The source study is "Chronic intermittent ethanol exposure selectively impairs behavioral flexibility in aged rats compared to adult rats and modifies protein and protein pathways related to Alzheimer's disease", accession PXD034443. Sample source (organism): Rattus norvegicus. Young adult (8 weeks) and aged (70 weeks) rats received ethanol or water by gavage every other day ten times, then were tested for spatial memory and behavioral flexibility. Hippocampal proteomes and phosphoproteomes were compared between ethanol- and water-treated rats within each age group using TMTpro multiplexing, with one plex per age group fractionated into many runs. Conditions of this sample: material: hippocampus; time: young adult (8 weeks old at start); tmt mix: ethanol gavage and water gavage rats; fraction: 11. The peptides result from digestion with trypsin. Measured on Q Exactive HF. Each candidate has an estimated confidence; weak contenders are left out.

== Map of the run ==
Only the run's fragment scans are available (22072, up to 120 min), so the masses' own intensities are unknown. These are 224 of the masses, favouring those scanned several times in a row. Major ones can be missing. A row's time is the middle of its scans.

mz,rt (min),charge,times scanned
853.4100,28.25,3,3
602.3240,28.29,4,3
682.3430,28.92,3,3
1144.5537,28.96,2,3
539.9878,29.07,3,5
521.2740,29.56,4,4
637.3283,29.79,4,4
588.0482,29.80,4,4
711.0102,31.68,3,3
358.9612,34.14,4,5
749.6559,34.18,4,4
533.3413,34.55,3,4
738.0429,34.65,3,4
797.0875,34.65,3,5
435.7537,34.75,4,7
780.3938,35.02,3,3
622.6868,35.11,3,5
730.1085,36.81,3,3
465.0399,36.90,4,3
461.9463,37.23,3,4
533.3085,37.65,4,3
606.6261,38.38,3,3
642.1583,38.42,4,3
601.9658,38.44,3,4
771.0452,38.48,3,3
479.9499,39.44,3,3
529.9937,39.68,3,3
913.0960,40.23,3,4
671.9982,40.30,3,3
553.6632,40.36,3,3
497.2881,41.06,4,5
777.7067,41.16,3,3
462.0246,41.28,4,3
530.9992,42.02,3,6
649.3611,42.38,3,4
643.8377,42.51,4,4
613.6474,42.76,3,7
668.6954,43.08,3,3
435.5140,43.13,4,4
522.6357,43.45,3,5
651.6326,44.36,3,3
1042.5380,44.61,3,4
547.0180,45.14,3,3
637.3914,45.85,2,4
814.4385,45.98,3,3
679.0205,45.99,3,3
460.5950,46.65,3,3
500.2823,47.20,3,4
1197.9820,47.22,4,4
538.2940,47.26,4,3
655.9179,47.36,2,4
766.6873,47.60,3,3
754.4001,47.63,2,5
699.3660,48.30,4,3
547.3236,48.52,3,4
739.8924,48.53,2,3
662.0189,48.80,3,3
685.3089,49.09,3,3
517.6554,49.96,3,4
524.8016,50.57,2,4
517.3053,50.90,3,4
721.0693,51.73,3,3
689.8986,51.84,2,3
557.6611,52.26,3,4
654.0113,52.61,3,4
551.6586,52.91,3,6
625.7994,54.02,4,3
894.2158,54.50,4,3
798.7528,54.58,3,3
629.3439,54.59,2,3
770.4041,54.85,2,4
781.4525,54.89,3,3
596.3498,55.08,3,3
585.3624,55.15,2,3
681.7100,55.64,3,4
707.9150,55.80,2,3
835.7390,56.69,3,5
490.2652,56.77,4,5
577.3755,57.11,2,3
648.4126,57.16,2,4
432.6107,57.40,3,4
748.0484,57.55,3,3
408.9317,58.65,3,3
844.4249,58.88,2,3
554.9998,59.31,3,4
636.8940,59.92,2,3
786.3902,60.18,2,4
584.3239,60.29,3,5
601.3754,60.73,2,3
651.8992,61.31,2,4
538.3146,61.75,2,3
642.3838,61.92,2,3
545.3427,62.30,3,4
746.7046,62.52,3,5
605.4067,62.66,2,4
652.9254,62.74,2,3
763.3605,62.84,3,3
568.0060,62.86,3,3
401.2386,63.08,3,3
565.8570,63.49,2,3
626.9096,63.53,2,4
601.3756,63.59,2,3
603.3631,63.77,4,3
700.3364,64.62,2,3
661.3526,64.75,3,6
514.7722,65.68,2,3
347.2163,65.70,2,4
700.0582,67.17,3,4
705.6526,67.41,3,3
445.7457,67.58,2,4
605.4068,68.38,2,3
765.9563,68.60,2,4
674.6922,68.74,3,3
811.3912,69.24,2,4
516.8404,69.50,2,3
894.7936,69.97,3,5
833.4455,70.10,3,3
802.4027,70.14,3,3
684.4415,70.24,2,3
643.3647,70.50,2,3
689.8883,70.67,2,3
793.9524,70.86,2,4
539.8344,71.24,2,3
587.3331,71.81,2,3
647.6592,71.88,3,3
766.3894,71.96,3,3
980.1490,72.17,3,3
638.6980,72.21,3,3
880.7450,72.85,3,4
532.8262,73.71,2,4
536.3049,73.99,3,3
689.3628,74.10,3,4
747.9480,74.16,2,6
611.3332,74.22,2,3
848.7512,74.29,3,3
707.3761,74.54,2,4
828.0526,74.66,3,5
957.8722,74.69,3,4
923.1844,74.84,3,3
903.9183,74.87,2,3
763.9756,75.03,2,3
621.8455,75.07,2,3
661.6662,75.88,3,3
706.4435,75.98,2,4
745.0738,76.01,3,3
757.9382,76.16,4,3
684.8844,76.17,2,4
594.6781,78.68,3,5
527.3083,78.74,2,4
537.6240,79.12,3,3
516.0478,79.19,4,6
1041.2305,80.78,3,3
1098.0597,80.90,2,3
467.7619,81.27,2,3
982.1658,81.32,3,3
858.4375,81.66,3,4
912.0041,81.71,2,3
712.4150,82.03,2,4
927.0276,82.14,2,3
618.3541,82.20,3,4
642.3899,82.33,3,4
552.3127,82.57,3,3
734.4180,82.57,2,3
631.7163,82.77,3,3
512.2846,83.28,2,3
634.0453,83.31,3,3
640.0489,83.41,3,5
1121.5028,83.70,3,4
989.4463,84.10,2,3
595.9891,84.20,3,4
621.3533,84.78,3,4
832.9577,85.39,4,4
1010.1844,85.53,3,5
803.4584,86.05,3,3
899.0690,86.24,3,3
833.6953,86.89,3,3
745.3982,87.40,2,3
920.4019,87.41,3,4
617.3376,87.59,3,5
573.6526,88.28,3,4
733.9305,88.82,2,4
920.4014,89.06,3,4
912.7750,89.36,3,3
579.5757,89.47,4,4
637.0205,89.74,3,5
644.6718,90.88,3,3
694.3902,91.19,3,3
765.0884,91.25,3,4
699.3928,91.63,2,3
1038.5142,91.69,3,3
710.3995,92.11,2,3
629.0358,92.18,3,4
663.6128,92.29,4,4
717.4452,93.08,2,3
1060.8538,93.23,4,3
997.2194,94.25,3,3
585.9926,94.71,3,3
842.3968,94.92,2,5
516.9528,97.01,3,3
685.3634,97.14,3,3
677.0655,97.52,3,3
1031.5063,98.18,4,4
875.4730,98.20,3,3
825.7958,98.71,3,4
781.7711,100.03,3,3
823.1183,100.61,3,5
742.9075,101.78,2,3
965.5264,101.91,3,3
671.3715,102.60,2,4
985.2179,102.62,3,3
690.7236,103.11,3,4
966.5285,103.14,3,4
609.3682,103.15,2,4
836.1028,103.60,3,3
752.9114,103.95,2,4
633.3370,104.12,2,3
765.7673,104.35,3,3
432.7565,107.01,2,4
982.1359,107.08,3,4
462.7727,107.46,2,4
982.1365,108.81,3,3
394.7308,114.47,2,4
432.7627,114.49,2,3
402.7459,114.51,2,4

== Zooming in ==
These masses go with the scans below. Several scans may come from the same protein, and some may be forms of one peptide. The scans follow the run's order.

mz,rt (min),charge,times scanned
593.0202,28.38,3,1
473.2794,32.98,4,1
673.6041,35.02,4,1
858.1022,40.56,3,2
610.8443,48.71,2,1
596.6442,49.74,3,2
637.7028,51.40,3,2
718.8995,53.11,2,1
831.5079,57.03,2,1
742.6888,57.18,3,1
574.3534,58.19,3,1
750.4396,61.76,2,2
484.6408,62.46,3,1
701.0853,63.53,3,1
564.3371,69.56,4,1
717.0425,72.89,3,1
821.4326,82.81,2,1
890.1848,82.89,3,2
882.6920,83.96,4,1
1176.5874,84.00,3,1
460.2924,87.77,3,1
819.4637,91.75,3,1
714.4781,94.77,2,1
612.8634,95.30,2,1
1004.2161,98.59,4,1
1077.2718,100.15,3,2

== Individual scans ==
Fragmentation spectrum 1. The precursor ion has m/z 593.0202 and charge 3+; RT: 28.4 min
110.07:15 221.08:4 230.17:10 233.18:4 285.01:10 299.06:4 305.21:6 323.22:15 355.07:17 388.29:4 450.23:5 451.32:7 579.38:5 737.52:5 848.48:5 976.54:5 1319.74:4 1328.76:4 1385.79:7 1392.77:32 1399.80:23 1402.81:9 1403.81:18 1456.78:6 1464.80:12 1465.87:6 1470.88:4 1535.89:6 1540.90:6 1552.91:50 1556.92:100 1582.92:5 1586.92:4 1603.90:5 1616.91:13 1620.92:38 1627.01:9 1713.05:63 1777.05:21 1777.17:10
Assignment: [TMTpro]-K[TMTpro]QGM[Oxidation]EQK[TMTpro]
Est. probability: 90%
Source protein: Protein bassoon (Bsn, O88778)
What each peak is: 305.21 (tag ion); 451.32 (y1); 579.38 (y2); 737.52 (b1); 848.48 (y5-64); 976.54 (y6-64); 1777.05 (precursor)

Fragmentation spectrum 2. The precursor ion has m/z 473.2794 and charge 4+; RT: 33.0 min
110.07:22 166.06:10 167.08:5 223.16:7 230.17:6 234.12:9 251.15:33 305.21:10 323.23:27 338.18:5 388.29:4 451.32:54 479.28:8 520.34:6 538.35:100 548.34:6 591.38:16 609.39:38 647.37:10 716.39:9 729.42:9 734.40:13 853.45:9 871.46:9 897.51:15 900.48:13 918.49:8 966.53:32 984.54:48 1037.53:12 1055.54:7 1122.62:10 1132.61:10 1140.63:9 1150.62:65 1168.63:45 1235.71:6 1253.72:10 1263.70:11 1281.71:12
Assignment: [TMTpro]-LHSSPASPSLASK[TMTpro]
Est. probability: 99%
Source protein: Protein bassoon (Bsn, O88778)
What each peak is: 110.07 (Imm-H); 305.21 (tag ion); 451.32 (y1); 520.34 (y2-18); 538.35 (y2); 591.38 (y3-18); 609.39 (y3); 729.42 (b4); 897.51 (b6); 966.53 (b7-18); 984.54 (b7); 1140.63 (a9); 1150.62 (b9-18); 1168.63 (b9); 1253.72 (a10); 1263.70 (b10-18); 1281.71 (b10)

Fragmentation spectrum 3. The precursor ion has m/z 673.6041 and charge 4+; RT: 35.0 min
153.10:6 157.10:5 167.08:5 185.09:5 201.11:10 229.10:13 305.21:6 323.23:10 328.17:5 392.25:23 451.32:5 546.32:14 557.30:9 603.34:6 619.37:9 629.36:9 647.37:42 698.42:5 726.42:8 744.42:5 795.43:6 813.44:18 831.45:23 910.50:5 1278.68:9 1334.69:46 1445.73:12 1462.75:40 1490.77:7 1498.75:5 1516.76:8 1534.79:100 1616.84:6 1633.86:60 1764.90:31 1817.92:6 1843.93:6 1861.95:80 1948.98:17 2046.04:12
Assignment: [TMTpro]-SPGTPSPMVAQGTQTPHRPSTPR
Est. probability: 90%
Source protein: a variant or close relative of Protein bassoon (Bsn, O88778)
What each peak is: 305.21 (tag ion); 328.17 (PMV internal); 392.25 (b1); 546.32 (b3); 557.30 (y5); 619.37 (a4); 629.36 (b4-18); 647.37 (b4); 726.42 (b5-18); 744.42 (b5); 813.44 (b6-18); 831.45 (b6); 910.50 (b7-18); 1334.69 (y12); 1445.73 (y13-17); 1462.75 (y13); 1498.75 (b13-17); 1516.76 (y14-17); 1843.93 (y17-17)

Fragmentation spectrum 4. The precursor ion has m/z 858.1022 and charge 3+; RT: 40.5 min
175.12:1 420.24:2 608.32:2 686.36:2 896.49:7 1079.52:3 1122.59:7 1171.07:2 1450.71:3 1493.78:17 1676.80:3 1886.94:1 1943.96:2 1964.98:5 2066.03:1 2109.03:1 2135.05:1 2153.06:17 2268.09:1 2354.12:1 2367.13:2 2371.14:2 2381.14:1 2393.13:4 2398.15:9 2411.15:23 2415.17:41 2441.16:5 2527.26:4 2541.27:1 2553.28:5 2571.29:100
Assignment: [TMTpro]-DSTPTASDSQRPEPLGPGGVSGR
Est. probability: 90%
Source protein: Protein bassoon (Bsn, O88778)
What each peak is: 175.12 (y1); 420.24 (b1); 608.32 (b3); 686.36 (y8); 896.49 (y10); 1079.52 (b8); 1122.59 (y12); 1450.71 (b11); 1493.78 (y15); 1676.80 (b13); 1886.94 (b15); 1943.96 (b16); 1964.98 (y20); 2066.03 (y21); 2135.05 (y22-18); 2153.06 (y22); 2381.14 (b22-17)

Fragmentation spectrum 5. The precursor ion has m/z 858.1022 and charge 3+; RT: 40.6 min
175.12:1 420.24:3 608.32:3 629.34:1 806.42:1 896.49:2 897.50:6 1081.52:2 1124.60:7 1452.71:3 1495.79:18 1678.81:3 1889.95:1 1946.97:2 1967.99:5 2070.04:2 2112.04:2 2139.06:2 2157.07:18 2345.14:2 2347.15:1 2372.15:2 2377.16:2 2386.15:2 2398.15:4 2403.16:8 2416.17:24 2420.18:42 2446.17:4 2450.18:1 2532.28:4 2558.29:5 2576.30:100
The same precursor as scan 4 and at about the same time. The peaks in common include scan 4's b1, b3, y1 and y10.
Assignment: [TMTpro]-DSTPTASDSQRPEPLGPGGVSGR
Est. probability: 90%
Source protein: Protein bassoon (Bsn, O88778)
What each peak is: 175.12 (y1); 420.24 (b1); 608.32 (b3); 629.34 (y7); 806.42 (b5); 896.49 (y10); 1678.81 (y17-17); 1946.97 (y20-18)

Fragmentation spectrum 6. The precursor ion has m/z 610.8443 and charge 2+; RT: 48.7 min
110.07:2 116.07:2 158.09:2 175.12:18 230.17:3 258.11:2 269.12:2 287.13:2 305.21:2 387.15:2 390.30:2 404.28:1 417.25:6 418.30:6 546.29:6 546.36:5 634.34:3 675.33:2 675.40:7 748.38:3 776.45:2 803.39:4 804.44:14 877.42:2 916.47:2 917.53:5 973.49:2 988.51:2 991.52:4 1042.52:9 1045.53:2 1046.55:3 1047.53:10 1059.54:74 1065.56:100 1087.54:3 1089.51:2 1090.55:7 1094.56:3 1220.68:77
Assignment: [TMTpro]-LQEELER
Est. probability: 99%
Source protein: Protein bassoon (Bsn, O88778)
What each peak is: 158.09 (y1-17); 175.12 (y1); 287.13 (y2-17); 305.21 (tag ion); 390.30 (a1); 417.25 (y3); 418.30 (b1); 546.29 (y4); 546.36 (b2); 675.33 (y5); 675.40 (b3); 776.45 (a4); 803.39 (y6); 804.44 (b4); 917.53 (b5); 1220.68 (precursor)

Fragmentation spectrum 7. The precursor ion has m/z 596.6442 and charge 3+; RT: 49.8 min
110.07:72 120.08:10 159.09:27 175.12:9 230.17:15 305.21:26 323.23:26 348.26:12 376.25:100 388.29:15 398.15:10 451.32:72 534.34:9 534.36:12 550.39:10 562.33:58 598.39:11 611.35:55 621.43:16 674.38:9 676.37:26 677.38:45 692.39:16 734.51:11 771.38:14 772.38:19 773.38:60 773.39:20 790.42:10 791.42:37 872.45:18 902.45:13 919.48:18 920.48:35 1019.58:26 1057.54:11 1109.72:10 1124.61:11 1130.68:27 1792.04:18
Assignment: [TMTpro]-AWNNQVC[Carbamidomethyl]C[Carbamidomethyl]K[TMTpro]
Est. probability: 99%
Source protein: Host cell factor 1 (Hcfc1, D3ZN95)
What each peak is: 159.09 (Imm-W); 305.21 (tag ion); 348.26 (a1); 376.25 (b1); 451.32 (y1); 534.34 (a2); 562.33 (b2); 611.35 (y2); 676.37 (b3); 771.38 (y3); 773.39 (b4-17); 790.42 (b4)

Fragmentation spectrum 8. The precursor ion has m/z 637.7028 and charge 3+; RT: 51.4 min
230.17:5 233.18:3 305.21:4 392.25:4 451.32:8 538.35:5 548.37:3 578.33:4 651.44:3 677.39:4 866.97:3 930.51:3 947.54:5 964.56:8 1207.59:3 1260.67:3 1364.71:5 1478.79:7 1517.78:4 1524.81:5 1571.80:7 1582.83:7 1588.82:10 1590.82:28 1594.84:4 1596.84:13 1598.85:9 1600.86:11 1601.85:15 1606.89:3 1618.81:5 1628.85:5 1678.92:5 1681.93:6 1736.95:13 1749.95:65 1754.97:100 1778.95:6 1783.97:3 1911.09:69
Assignment: [TMTpro]-SWVNRPSELSK[TMTpro]
Est. probability: 90%
Source protein: Myotubularin-related protein 9 (Mtmr9, A6K6G4)
What each peak is: 305.21 (tag ion); 392.25 (b1); 451.32 (y1); 538.35 (y2); 578.33 (b2); 651.44 (y3); 677.39 (b3); 930.51 (b5-17); 947.54 (b5); 964.56 (y6); 1260.67 (b8); 1911.09 (precursor)

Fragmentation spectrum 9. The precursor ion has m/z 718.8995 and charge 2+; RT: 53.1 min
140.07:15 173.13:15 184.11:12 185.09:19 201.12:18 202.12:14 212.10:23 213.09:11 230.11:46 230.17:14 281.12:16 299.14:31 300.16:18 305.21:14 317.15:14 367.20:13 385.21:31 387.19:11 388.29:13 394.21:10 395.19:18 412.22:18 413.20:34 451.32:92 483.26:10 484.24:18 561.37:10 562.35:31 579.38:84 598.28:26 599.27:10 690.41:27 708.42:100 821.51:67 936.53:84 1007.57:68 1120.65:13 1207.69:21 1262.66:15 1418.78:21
Assignment: QTSLADLEQK[TMTpro]
Est. probability: 99%
Source protein: Protein bassoon (Bsn, O88778)
What each peak is: 173.13 (SL-28 internal); 201.12 (SL internal); 202.12 (a2); 212.10 (b2-18); 213.09 (b2-17); 230.11 (b2); 299.14 (b3-18); 300.16 (LAD internal); 305.21 (tag ion); 317.15 (b3); 387.19 (SLAD internal); 412.22 (b4-18); 413.20 (b4-17); 451.32 (y1); 483.26 (b5-18); 484.24 (b5-17); 561.37 (y2-18); 562.35 (y2-17); 579.38 (y2); 598.28 (b6-18); 599.27 (b6-17); 690.41 (y3-18); 708.42 (y3); 821.51 (y4); 936.53 (y5); 1007.57 (y6); 1120.65 (y7); 1207.69 (y8)

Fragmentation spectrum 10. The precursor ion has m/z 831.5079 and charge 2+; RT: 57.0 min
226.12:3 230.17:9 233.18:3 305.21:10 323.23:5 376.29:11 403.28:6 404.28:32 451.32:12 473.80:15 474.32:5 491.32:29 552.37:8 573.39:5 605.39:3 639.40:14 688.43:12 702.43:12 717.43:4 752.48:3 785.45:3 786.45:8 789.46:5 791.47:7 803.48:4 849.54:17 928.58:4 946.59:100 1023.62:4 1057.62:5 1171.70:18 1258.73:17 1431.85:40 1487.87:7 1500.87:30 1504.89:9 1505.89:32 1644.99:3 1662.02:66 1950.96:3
Assignment: [TMTpro]-VSPQPPLSTK[TMTpro]
Est. probability: 99%
Source protein: Protein bassoon (Bsn, O88778)
What each peak is: 226.12 (PQ internal); 305.21 (tag ion); 376.29 (a1); 404.28 (b1); 451.32 (y1); 473.80 (y6(2+)); 491.32 (b2); 552.37 (y2); 639.40 (y3); 752.48 (y4); 849.54 (y5); 928.58 (y6-18); 946.59 (y6); 1023.62 (b7); 1057.62 (y7-17); 1171.70 (y8); 1258.73 (y9); 1662.02 (precursor)

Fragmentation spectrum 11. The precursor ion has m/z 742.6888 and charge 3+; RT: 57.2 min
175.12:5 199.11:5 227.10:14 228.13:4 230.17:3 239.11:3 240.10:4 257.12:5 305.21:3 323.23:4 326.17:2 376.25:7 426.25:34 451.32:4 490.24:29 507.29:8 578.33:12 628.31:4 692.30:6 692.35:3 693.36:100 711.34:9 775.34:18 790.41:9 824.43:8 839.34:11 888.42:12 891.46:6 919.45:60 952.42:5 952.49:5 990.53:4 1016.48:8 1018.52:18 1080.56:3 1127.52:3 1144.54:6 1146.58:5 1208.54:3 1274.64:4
Assignment: [TMTpro]-AMADPEVQQIM[Oxidation]SDPAM[Oxidation]R
Est. probability: 99%
Source protein: Stress-induced-phosphoprotein 1 (Stip1, O35814)
What each peak is: 175.12 (y1); 199.11 (PE-28 internal); 227.10 (PE internal); 228.13 (VQ internal); 257.12 (QQ internal); 305.21 (tag ion); 326.17 (PEV internal); 376.25 (b1); 426.25 (y4-64); 490.24 (y4); 507.29 (b2); 578.33 (b3); 628.31 (y6-64); 692.30 (y6); 693.36 (b4); 775.34 (y7-64); 790.41 (b5); 839.34 (y7); 888.42 (y8-64); 891.46 (a6); 919.45 (b6); 952.42 (y8); 990.53 (a7); 1016.48 (y9-64); 1018.52 (b7); 1144.54 (y10-64); 1146.58 (b8); 1208.54 (y10); 1274.64 (b9)

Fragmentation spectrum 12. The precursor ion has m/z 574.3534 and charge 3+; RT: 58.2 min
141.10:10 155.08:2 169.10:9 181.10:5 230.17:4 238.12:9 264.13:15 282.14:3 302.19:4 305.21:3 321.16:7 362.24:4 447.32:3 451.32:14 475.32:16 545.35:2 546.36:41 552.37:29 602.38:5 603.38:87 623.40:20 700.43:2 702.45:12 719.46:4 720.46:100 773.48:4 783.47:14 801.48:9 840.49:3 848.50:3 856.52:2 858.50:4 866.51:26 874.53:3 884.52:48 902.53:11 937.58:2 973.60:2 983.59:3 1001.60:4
Assignment: [TMTpro]-GLAGPTTVPATK[TMTpro]
Est. probability: 99%
Source protein: Protein bassoon (Bsn, O88778)
What each peak is: 141.10 (PA-28 internal); 155.08 (GP internal); 169.10 (PA internal); 305.21 (tag ion); 362.24 (b1); 447.32 (a2); 451.32 (y1); 475.32 (b2); 546.36 (b3); 552.37 (y2); 603.38 (b4); 623.40 (y3); 700.43 (b5); 702.45 (y4-18); 720.46 (y4); 773.48 (a6); 783.47 (b6-18); 801.48 (b6); 874.53 (a7); 884.52 (b7-18); 902.53 (b7); 973.60 (a8); 983.59 (b8-18); 1001.60 (b8)

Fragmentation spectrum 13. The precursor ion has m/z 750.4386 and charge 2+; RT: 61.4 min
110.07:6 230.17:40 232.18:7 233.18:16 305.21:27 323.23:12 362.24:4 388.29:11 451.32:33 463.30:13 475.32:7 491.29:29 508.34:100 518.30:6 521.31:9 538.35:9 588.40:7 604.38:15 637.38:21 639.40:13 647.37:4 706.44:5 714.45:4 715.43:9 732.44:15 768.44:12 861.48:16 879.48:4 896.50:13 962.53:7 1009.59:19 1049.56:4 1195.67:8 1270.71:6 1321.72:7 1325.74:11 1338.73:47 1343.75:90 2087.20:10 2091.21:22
Assignment: [TMTpro]-WLQETSK[TMTpro]
Est. probability: 99%
Source protein: Host cell factor 1 (Hcfc1, D3ZN95)
What each peak is: 305.21 (tag ion); 451.32 (y1); 463.30 (a1); 491.29 (b1); 538.35 (y2); 604.38 (b2); 639.40 (y3); 732.44 (b3); 768.44 (y4); 861.48 (b4); 879.48 (y5-17); 896.50 (y5); 962.53 (b5); 1009.59 (y6); 1049.56 (b6)

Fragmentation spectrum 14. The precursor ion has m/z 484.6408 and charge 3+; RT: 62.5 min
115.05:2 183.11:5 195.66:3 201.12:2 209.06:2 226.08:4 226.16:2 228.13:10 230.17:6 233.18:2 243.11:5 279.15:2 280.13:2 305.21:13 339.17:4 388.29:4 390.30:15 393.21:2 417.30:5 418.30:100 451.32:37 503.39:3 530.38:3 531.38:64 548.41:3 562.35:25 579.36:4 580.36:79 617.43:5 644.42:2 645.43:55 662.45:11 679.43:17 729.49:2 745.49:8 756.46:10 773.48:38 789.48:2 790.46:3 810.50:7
Assignment: [TMTpro]-ILNQVEK[TMTpro]
Est. probability: 99%
Source protein: Rap guanine nucleotide exchange factor 2 (Rapgef2, F1M386)
What each peak is: 226.16 (y1(2+)); 228.13 (LN internal); 243.11 (NQ internal); 305.21 (tag ion); 390.30 (a1); 418.30 (b1); 451.32 (y1); 503.39 (a2); 531.38 (b2); 562.35 (y2-18); 580.36 (y2); 617.43 (a3); 645.43 (b3); 679.43 (y3); 745.49 (a4); 756.46 (b4-17); 773.48 (b4); 789.48 (y4-18); 790.46 (y4-17)

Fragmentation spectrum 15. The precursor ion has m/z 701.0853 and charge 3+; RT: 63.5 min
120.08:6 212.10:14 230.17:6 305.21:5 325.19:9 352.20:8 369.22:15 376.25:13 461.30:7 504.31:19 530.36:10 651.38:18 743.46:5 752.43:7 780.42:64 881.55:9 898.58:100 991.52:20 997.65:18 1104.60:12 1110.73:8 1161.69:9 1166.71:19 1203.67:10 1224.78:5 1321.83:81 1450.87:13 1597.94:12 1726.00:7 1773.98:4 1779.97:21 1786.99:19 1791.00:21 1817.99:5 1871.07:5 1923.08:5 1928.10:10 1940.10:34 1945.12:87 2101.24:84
Assignment: [TMTpro]-AQFEPNLVPK[TMTpro]PPR
Est. probability: 99%
Source protein: Diacylglycerol lipase-alpha (Dagla, Q5YLM1)
What each peak is: 120.08 (Imm-F); 212.10 (PN internal); 305.21 (tag ion); 325.19 (PNL internal); 352.20 (y3-17); 369.22 (y3); 376.25 (b1); 504.31 (b2); 530.36 (PK[TMTpro] internal); 651.38 (b3); 752.43 (a4); 780.42 (b4); 881.55 (y5-17); 898.58 (y5); 991.52 (b6); 997.65 (y6); 1104.60 (b7); 1110.73 (y7); 1203.67 (b8); 1224.78 (y8); 1321.83 (y9); 1450.87 (y10); 1597.94 (y11); 1726.00 (y12); 2101.24 (precursor)

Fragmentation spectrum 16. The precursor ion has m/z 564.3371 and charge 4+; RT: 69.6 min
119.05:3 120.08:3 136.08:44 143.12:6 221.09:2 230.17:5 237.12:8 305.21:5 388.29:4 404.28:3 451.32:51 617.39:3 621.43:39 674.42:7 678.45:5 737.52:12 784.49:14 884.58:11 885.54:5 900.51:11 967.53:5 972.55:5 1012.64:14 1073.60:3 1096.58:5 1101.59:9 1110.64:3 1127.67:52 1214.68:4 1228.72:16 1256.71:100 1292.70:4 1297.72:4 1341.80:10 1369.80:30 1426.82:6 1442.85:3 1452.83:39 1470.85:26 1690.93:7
Assignment: [TMTpro]-K[TMTpro]FQDEITYGLK[TMTpro]
Est. probability: 99%
Source protein: Protein bassoon (Bsn, O88778)
What each peak is: 120.08 (Imm-F); 136.08 (Imm-Y); 221.09 (YG internal); 305.21 (tag ion); 451.32 (y1); 621.43 (y3); 737.52 (b1); 784.49 (y4); 884.58 (b2); 885.54 (y5); 1012.64 (b3); 1110.64 (b4-17); 1127.67 (b4); 1228.72 (a5); 1256.71 (b5); 1341.80 (a6); 1369.80 (b6); 1442.85 (a7); 1452.83 (b7-18); 1470.85 (b7); 1690.93 (b9)

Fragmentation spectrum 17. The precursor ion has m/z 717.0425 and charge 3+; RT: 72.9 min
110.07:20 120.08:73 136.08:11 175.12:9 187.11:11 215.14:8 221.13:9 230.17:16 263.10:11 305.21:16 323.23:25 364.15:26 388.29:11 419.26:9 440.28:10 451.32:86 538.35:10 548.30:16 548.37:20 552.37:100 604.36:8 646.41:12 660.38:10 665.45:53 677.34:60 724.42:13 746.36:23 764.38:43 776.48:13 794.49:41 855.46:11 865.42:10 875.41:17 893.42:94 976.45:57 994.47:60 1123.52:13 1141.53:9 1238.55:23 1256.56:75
Assignment: [TMTpro]-NEESETFDVELTK[TMTpro]
Est. probability: 99%
Source protein: Multiple PDZ domain protein (Mpdz, O55164)
What each peak is: 120.08 (Imm-F); 215.14 (LT internal); 263.10 (FD internal); 305.21 (tag ion); 364.15 (TFD internal); 419.26 (b1); 451.32 (y1); 548.30 (b2); 552.37 (y2); 665.45 (y3); 677.34 (b3); 746.36 (b4-18); 764.38 (b4); 776.48 (y4-18); 794.49 (y4); 865.42 (a5); 875.41 (b5-18); 893.42 (b5); 976.45 (b6-18); 994.47 (b6); 1123.52 (b7-18); 1141.53 (b7); 1238.55 (b8-18); 1256.56 (b8)

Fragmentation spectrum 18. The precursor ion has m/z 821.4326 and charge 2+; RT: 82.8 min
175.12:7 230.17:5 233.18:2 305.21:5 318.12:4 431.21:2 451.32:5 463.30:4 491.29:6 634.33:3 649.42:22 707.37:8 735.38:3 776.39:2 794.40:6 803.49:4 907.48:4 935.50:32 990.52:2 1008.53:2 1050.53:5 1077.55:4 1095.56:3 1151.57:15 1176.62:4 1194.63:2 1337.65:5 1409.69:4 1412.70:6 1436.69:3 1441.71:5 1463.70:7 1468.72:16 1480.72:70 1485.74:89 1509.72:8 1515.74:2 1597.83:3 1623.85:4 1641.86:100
Assignment: [TMTpro]-WTDSITSVIC[Carbamidomethyl]R
Est. probability: 99%
Source protein: Sushi domain containing 2 (Susd2, A0A0G2K0Q8)
What each peak is: 175.12 (y1); 305.21 (tag ion); 318.12 (y2-17); 431.21 (y3-17); 463.30 (a1); 491.29 (b1); 634.33 (y5); 707.37 (b3); 735.38 (y6); 776.39 (b4-18); 794.40 (b4); 907.48 (b5); 935.50 (y8); 990.52 (b6-18); 1008.53 (b6); 1050.53 (y9); 1077.55 (b7-18); 1095.56 (b7); 1151.57 (y10); 1176.62 (b8-18); 1194.63 (b8); 1641.86 (precursor)

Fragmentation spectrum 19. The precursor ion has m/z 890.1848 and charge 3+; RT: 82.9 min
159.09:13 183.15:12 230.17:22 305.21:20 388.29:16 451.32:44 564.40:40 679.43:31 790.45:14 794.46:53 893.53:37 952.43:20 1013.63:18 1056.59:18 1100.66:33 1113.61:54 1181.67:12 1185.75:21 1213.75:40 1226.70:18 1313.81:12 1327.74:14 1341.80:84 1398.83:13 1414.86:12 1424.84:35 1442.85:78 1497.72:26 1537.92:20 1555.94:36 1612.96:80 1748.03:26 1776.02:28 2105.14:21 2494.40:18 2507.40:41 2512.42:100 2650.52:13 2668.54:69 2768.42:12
Assignment: [TMTpro]-FK[TMTpro]ESIQTLGYVDDLK[TMTpro]
Est. probability: 99%
Source protein: Sushi domain containing 2 (Susd2, A0A0G2K0Q8)
What each peak is: 305.21 (tag ion); 451.32 (y1); 564.40 (y2); 679.43 (y3); 794.46 (y4); 893.53 (y5); 1013.63 (b3); 1056.59 (y6); 1100.66 (b4); 1113.61 (y7); 1185.75 (a5); 1213.75 (b5); 1226.70 (y8); 1313.81 (a6); 1327.74 (y9); 1341.80 (b6); 1414.86 (a7); 1424.84 (b7-18); 1442.85 (b7); 1537.92 (b8-18); 1555.94 (b8); 1612.96 (b9); 1748.03 (a10); 1776.02 (b10); 2105.14 (b13); 2668.54 (precursor)

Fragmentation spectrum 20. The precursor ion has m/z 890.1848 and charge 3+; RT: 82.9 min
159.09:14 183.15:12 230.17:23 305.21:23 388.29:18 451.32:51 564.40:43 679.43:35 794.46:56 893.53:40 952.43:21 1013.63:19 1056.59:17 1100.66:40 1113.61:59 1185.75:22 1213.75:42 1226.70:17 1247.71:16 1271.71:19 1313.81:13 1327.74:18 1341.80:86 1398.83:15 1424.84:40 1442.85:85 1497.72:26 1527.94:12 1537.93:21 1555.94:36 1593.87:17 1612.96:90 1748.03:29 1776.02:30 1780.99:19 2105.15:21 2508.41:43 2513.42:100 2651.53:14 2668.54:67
The same precursor as scan 19 and at about the same time. Recurring here: that scan's y2, y3, y4, y5, y6, y7, y8 and y9.
Assignment: [TMTpro]-FK[TMTpro]ESIQTLGYVDDLK[TMTpro]
Est. probability: 99%
Source protein: Sushi domain containing 2 (Susd2, A0A0G2K0Q8)
What each peak is: 305.21 (tag ion); 451.32 (y1); 564.40 (y2); 679.43 (y3); 794.46 (y4); 893.53 (y5); 1013.63 (b3); 1056.59 (y6); 1100.66 (b4); 1113.61 (y7); 1185.75 (a5); 1213.75 (b5); 1226.70 (y8); 1313.81 (a6); 1327.74 (y9); 1341.80 (b6); 1424.84 (b7-18); 1442.85 (b7); 1527.94 (a8); 1537.93 (b8-18); 1555.94 (b8); 1612.96 (b9); 1748.03 (a10); 1776.02 (b10); 2105.15 (b13); 2668.54 (precursor)

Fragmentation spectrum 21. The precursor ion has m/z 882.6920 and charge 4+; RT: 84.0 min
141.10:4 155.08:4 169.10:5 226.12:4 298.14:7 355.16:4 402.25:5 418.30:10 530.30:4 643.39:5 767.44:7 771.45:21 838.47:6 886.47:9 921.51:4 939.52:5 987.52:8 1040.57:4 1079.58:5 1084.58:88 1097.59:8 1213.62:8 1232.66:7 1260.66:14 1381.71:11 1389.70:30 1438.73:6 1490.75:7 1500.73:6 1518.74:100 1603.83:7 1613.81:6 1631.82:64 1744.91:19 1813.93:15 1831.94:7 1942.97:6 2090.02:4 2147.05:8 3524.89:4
Assignment: [TMTpro]-LPHN[Deamidated]ATTGYEELLSEEGPAEPTDGALQGGLR
Est. probability: 95%
Source protein: Protein bassoon (Bsn, O88778)
What each peak is: 141.10 (PA-28 internal); 155.08 (GP internal); 169.10 (PA internal); 226.12 (GPA internal); 298.14 (PAE internal); 355.16 (EGPA internal); 402.25 (y4); 418.30 (b1); 530.30 (y5); 643.39 (y6); 767.44 (b4); 771.45 (y8); 838.47 (b5); 886.47 (y9); 921.51 (b6-18); 939.52 (b6); 987.52 (y10); 1040.57 (b7); 1079.58 (b8-18); 1084.58 (y11); 1097.59 (b8); 1213.62 (y12); 1232.66 (a9); 1260.66 (b9); 1381.71 (y14); 1389.70 (b10); 1438.73 (y15); 1490.75 (a11); 1500.73 (b11-18); 1518.74 (b11); 1603.83 (a12); 1613.81 (b12-18); 1631.82 (b12); 1744.91 (b13); 1813.93 (b14-18); 1831.94 (b14); 1942.97 (b15-18); 2090.02 (b16); 2147.05 (b17)

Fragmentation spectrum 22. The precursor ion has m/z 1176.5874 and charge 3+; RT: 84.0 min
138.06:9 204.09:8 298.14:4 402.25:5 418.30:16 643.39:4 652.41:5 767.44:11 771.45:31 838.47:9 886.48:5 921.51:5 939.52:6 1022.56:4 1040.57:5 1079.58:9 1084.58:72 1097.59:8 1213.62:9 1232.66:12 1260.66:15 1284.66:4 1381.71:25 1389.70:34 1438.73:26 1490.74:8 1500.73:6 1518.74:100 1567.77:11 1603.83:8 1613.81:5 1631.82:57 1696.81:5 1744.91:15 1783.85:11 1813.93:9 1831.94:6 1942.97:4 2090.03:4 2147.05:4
The same neutral mass as scan 21, in a different charge state and at about the same time. Recurring here: scan 21's y4, y6, y8, y9, y11, y12, y14 and y15.
Assignment: [TMTpro]-LPHN[Deamidated]ATTGYEELLSEEGPAEPTDGALQGGLR
Est. probability: 99%
Source protein: Protein bassoon (Bsn, O88778)
What each peak is: 298.14 (PAE internal); 402.25 (y4); 418.30 (b1); 643.39 (y6); 652.41 (b3); 767.44 (b4); 771.45 (y8); 838.47 (b5); 886.48 (y9); 921.51 (b6-18); 939.52 (b6); 1022.56 (b7-18); 1040.57 (b7); 1079.58 (b8-18); 1084.58 (y11); 1097.59 (b8); 1213.62 (y12); 1232.66 (a9); 1260.66 (b9); 1284.66 (y13); 1381.71 (y14); 1389.70 (b10); 1438.73 (y15); 1490.74 (a11); 1500.73 (b11-18); 1518.74 (b11); 1567.77 (y16); 1603.83 (a12); 1613.81 (b12-18); 1631.82 (b12); 1696.81 (y17); 1744.91 (b13); 1783.85 (y18); 1813.93 (b14-18); 1831.94 (b14); 1942.97 (b15-18); 2090.03 (b16); 2147.05 (b17)

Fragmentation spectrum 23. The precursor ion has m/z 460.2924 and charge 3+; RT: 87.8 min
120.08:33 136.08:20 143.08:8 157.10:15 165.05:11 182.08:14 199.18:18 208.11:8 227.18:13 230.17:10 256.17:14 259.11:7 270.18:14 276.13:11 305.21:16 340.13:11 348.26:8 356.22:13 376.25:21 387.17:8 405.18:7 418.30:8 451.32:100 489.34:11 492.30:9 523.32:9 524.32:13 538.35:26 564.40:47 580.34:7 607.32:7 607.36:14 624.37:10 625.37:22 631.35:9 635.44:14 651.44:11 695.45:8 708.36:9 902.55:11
Assignment: LLEFQLALK[TMTpro]
Est. probability: 99%
Source protein: Stress-induced-phosphoprotein 1 (Stip1, O35814)
What each peak is: 120.08 (Imm-F); 199.18 (a2); 227.18 (b2); 305.21 (tag ion); 356.22 (b3); 387.17 (EFQ-18 internal); 405.18 (EFQ internal); 451.32 (y1); 564.40 (y2); 631.35 (b5); 635.44 (y3)

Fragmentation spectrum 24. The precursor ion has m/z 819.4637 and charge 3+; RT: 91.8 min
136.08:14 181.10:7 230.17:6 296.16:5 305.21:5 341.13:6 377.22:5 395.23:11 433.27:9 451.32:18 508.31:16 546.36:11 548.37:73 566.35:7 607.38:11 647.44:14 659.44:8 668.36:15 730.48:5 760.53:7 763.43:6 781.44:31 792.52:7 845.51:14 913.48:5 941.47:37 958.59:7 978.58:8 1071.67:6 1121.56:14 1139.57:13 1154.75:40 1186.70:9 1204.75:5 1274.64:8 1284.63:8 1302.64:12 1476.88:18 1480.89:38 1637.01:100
Assignment: [TMTpro]-EFSIC[Carbamidomethyl]PTYPPTVIVPK[TMTpro]
Est. probability: 99%
Source protein: Myotubularin-related protein 9 (Mtmr9, A6K6G4)
What each peak is: 136.08 (Imm-Y); 296.16 (PPT internal); 305.21 (tag ion); 395.23 (PPTV internal); 451.32 (y1); 508.31 (PPTVI internal); 548.37 (y2); 607.38 (PPTVIV internal); 647.44 (y3); 668.36 (b3); 760.53 (y4); 763.43 (b4-18); 781.44 (b4); 913.48 (a5); 941.47 (b5); 1121.56 (b7-18); 1139.57 (b7); 1154.75 (y8); 1274.64 (a8); 1284.63 (b8-18); 1302.64 (b8)

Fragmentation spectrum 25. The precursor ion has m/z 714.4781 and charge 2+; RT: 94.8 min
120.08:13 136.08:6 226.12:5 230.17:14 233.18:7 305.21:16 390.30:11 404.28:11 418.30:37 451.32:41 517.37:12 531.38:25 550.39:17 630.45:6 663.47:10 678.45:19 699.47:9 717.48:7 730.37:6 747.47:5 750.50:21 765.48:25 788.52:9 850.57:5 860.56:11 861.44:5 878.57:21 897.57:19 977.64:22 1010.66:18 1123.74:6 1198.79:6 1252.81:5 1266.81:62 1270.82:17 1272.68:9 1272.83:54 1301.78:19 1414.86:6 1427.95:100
Assignment: [TMTpro]-LLFSLVK[TMTpro]
Est. probability: 99%
Source protein: Cullin-7 (Cul7, D3ZEF4)
What each peak is: 120.08 (Imm-F); 305.21 (tag ion); 390.30 (a1); 418.30 (b1); 451.32 (y1); 531.38 (b2); 550.39 (y2); 663.47 (y3); 678.45 (b3); 747.47 (b4-18); 750.50 (y4); 765.48 (b4); 850.57 (a5); 860.56 (b5-18); 878.57 (b5); 897.57 (y5); 977.64 (b6); 1010.66 (y6); 1427.95 (precursor)

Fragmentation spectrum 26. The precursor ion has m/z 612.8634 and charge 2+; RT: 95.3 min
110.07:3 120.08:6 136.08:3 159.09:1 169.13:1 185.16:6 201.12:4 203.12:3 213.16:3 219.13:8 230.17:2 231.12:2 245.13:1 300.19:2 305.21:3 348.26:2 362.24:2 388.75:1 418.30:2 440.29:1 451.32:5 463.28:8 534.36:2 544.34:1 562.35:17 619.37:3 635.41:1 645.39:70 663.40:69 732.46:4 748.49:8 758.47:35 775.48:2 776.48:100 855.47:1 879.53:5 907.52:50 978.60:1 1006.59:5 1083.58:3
Assignment: [TMTpro]-GTVTLMVLS
Est. probability: 99%
Source protein: Multiple PDZ domain protein (Mpdz, O55164)
What each peak is: 185.16 (VL-28 internal); 201.12 (y2-18); 203.12 (MV-28 internal); 213.16 (VL internal); 219.13 (y2); 231.12 (MV internal); 245.13 (LM internal); 300.19 (y3-18); 305.21 (tag ion); 362.24 (b1); 463.28 (b2); 534.36 (a3); 544.34 (b3-18); 562.35 (b3); 635.41 (a4); 645.39 (b4-18); 663.40 (b4); 748.49 (a5); 758.47 (b5-18); 776.48 (b5); 879.53 (a6); 907.52 (b6); 978.60 (a7); 1006.59 (b7)

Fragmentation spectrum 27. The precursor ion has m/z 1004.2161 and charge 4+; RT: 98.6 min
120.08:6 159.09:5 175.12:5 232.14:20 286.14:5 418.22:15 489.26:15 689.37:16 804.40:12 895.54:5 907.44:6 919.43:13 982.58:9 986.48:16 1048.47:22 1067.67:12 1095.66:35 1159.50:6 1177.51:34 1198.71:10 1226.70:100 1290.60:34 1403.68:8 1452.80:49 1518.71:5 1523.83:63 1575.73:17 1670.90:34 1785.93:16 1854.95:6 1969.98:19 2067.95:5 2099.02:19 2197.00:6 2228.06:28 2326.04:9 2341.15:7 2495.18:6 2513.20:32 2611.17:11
Assignment: [TMTpro]-RPHSLSIMPEAFDS[Phospho]DEELGDILEEDDSLAWGR
Est. probability: 98%
Source protein: a variant or close relative of Protein bassoon (Bsn, O88778)
What each peak is: 120.08 (Imm-F); 159.09 (Imm-W); 175.12 (y1); 232.14 (y2); 286.14 (LGD internal); 418.22 (y3); 489.26 (y4); 689.37 (y6); 804.40 (y7); 895.54 (b5); 919.43 (y8); 982.58 (b6); 1048.47 (y9); 1067.67 (a7); 1095.66 (b7); 1159.50 (y10-18); 1177.51 (y10); 1198.71 (a8); 1226.70 (b8); 1290.60 (y11); 1403.68 (y12); 1452.80 (b10); 1518.71 (y13); 1523.83 (b11); 1575.73 (y14); 1670.90 (b12); 1785.93 (b13); 1854.95 (b14-98); 1969.98 (b15-98); 2067.95 (b15); 2099.02 (b16-98); 2197.00 (b16); 2228.06 (b17-98); 2326.04 (b17); 2341.15 (b18-98); 2513.20 (b20-98); 2611.17 (b20)

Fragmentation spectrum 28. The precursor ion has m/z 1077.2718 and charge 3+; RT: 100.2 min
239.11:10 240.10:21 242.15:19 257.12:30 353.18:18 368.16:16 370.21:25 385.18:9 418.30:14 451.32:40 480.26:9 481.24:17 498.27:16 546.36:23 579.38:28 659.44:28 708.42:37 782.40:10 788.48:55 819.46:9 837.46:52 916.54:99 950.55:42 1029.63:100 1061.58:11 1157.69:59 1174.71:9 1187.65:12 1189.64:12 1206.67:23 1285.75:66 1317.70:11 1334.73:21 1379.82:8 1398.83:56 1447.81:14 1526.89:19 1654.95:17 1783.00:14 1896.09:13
Assignment: [TMTpro]-LQLEQIQQLQQQLQQQLEEQK[TMTpro]
Est. probability: 99%
Source protein: Protein bassoon (Bsn, O88778)
What each peak is: 242.15 (QL internal); 257.12 (QQ internal); 370.21 (QIQ internal); 385.18 (QQQ internal); 418.30 (b1); 451.32 (y1); 498.27 (QIQQ internal); 546.36 (b2); 579.38 (y2); 659.44 (b3); 708.42 (y3); 788.48 (b4); 819.46 (y4-18); 837.46 (y4); 916.54 (b5); 950.55 (y5); 1029.63 (b6); 1061.58 (y6-17); 1157.69 (b7); 1189.64 (y7-17); 1206.67 (y7); 1285.75 (b8); 1317.70 (y8-17); 1334.73 (y8); 1398.83 (b9); 1447.81 (y9); 1526.89 (b10); 1654.95 (b11); 1783.00 (b12); 1896.09 (b13)

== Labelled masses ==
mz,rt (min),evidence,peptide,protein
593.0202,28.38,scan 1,[TMTpro]-K[TMTpro]QGM[Oxidation]EQK[TMTpro],Bsn
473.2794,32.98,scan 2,[TMTpro]-LHSSPASPSLASK[TMTpro],Bsn
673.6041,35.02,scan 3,[TMTpro]-SPGTPSPMVAQGTQTPHRPSTPR,a variant or close relative of Bsn
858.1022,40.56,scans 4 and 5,[TMTpro]-DSTPTASDSQRPEPLGPGGVSGR,Bsn
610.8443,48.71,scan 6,[TMTpro]-LQEELER,Bsn
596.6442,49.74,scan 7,[TMTpro]-AWNNQVC[Carbamidomethyl]C[Carbamidomethyl]K[TMTpro],Hcfc1
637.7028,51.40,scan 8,[TMTpro]-SWVNRPSELSK[TMTpro],Mtmr9
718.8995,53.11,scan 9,QTSLADLEQK[TMTpro],Bsn
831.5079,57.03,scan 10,[TMTpro]-VSPQPPLSTK[TMTpro],Bsn
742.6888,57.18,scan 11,[TMTpro]-AMADPEVQQIM[Oxidation]SDPAM[Oxidation]R,Stip1
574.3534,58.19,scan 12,[TMTpro]-GLAGPTTVPATK[TMTpro],Bsn
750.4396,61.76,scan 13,[TMTpro]-WLQETSK[TMTpro],Hcfc1
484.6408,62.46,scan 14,[TMTpro]-ILNQVEK[TMTpro],Rapgef2
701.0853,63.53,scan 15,[TMTpro]-AQFEPNLVPK[TMTpro]PPR,Dagla
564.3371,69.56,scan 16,[TMTpro]-K[TMTpro]FQDEITYGLK[TMTpro],Bsn
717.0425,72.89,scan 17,[TMTpro]-NEESETFDVELTK[TMTpro],Mpdz
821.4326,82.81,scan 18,[TMTpro]-WTDSITSVIC[Carbamidomethyl]R,Susd2
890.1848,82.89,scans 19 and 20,[TMTpro]-FK[TMTpro]ESIQTLGYVDDLK[TMTpro],Susd2
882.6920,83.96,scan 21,[TMTpro]-LPHN[Deamidated]ATTGYEELLSEEGPAEPTDGALQGGLR,Bsn
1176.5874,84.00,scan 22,[TMTpro]-LPHN[Deamidated]ATTGYEELLSEEGPAEPTDGALQGGLR,Bsn
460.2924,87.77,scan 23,LLEFQLALK[TMTpro],Stip1
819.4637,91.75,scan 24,[TMTpro]-EFSIC[Carbamidomethyl]PTYPPTVIVPK[TMTpro],Mtmr9
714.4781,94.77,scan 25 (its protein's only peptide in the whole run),[TMTpro]-LLFSLVK[TMTpro],Cul7 (rests on one peptide)
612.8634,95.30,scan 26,[TMTpro]-GTVTLMVLS,Mpdz
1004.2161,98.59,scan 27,[TMTpro]-RPHSLSIMPEAFDS[Phospho]DEELGDILEEDDSLAWGR,a variant or close relative of Bsn
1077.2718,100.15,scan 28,[TMTpro]-LQLEQIQQLQQQLQQQLEEQK[TMTpro],Bsn

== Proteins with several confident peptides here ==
- Scans 1, 2, 3, 4, 5, 6, 9, 10, 12, 16, 21, 22, 27 and 28: 12 peptides of Protein bassoon (Bsn, O88778) or of its close relatives.
- Scans 7 and 13: 2 peptides of Host cell factor 1 (Hcfc1, D3ZN95). These scans cover residues 346-354 and 2010-2016 of its 2034 residues.
- Scans 8 and 24: 2 peptides of Myotubularin-related protein 9 (Mtmr9, A6K6G4). These scans cover residues 151-166 and 459-469 of its 549 residues.
- Scans 11 and 23: 2 peptides of Stress-induced-phosphoprotein 1 (Stip1, O35814). These scans cover residues 407-415 and 489-505 of its 543 residues.
- Scans 17 and 26: 2 peptides of Multiple PDZ domain protein (Mpdz, O55164). These scans cover residues 370-382 and 2046-2054 of its 2054 residues.
- Scans 18, 19 and 20: 2 peptides of Sushi domain containing 2 (Susd2, A0A0G2K0Q8). These scans cover residues 83-108 of its 825 residues.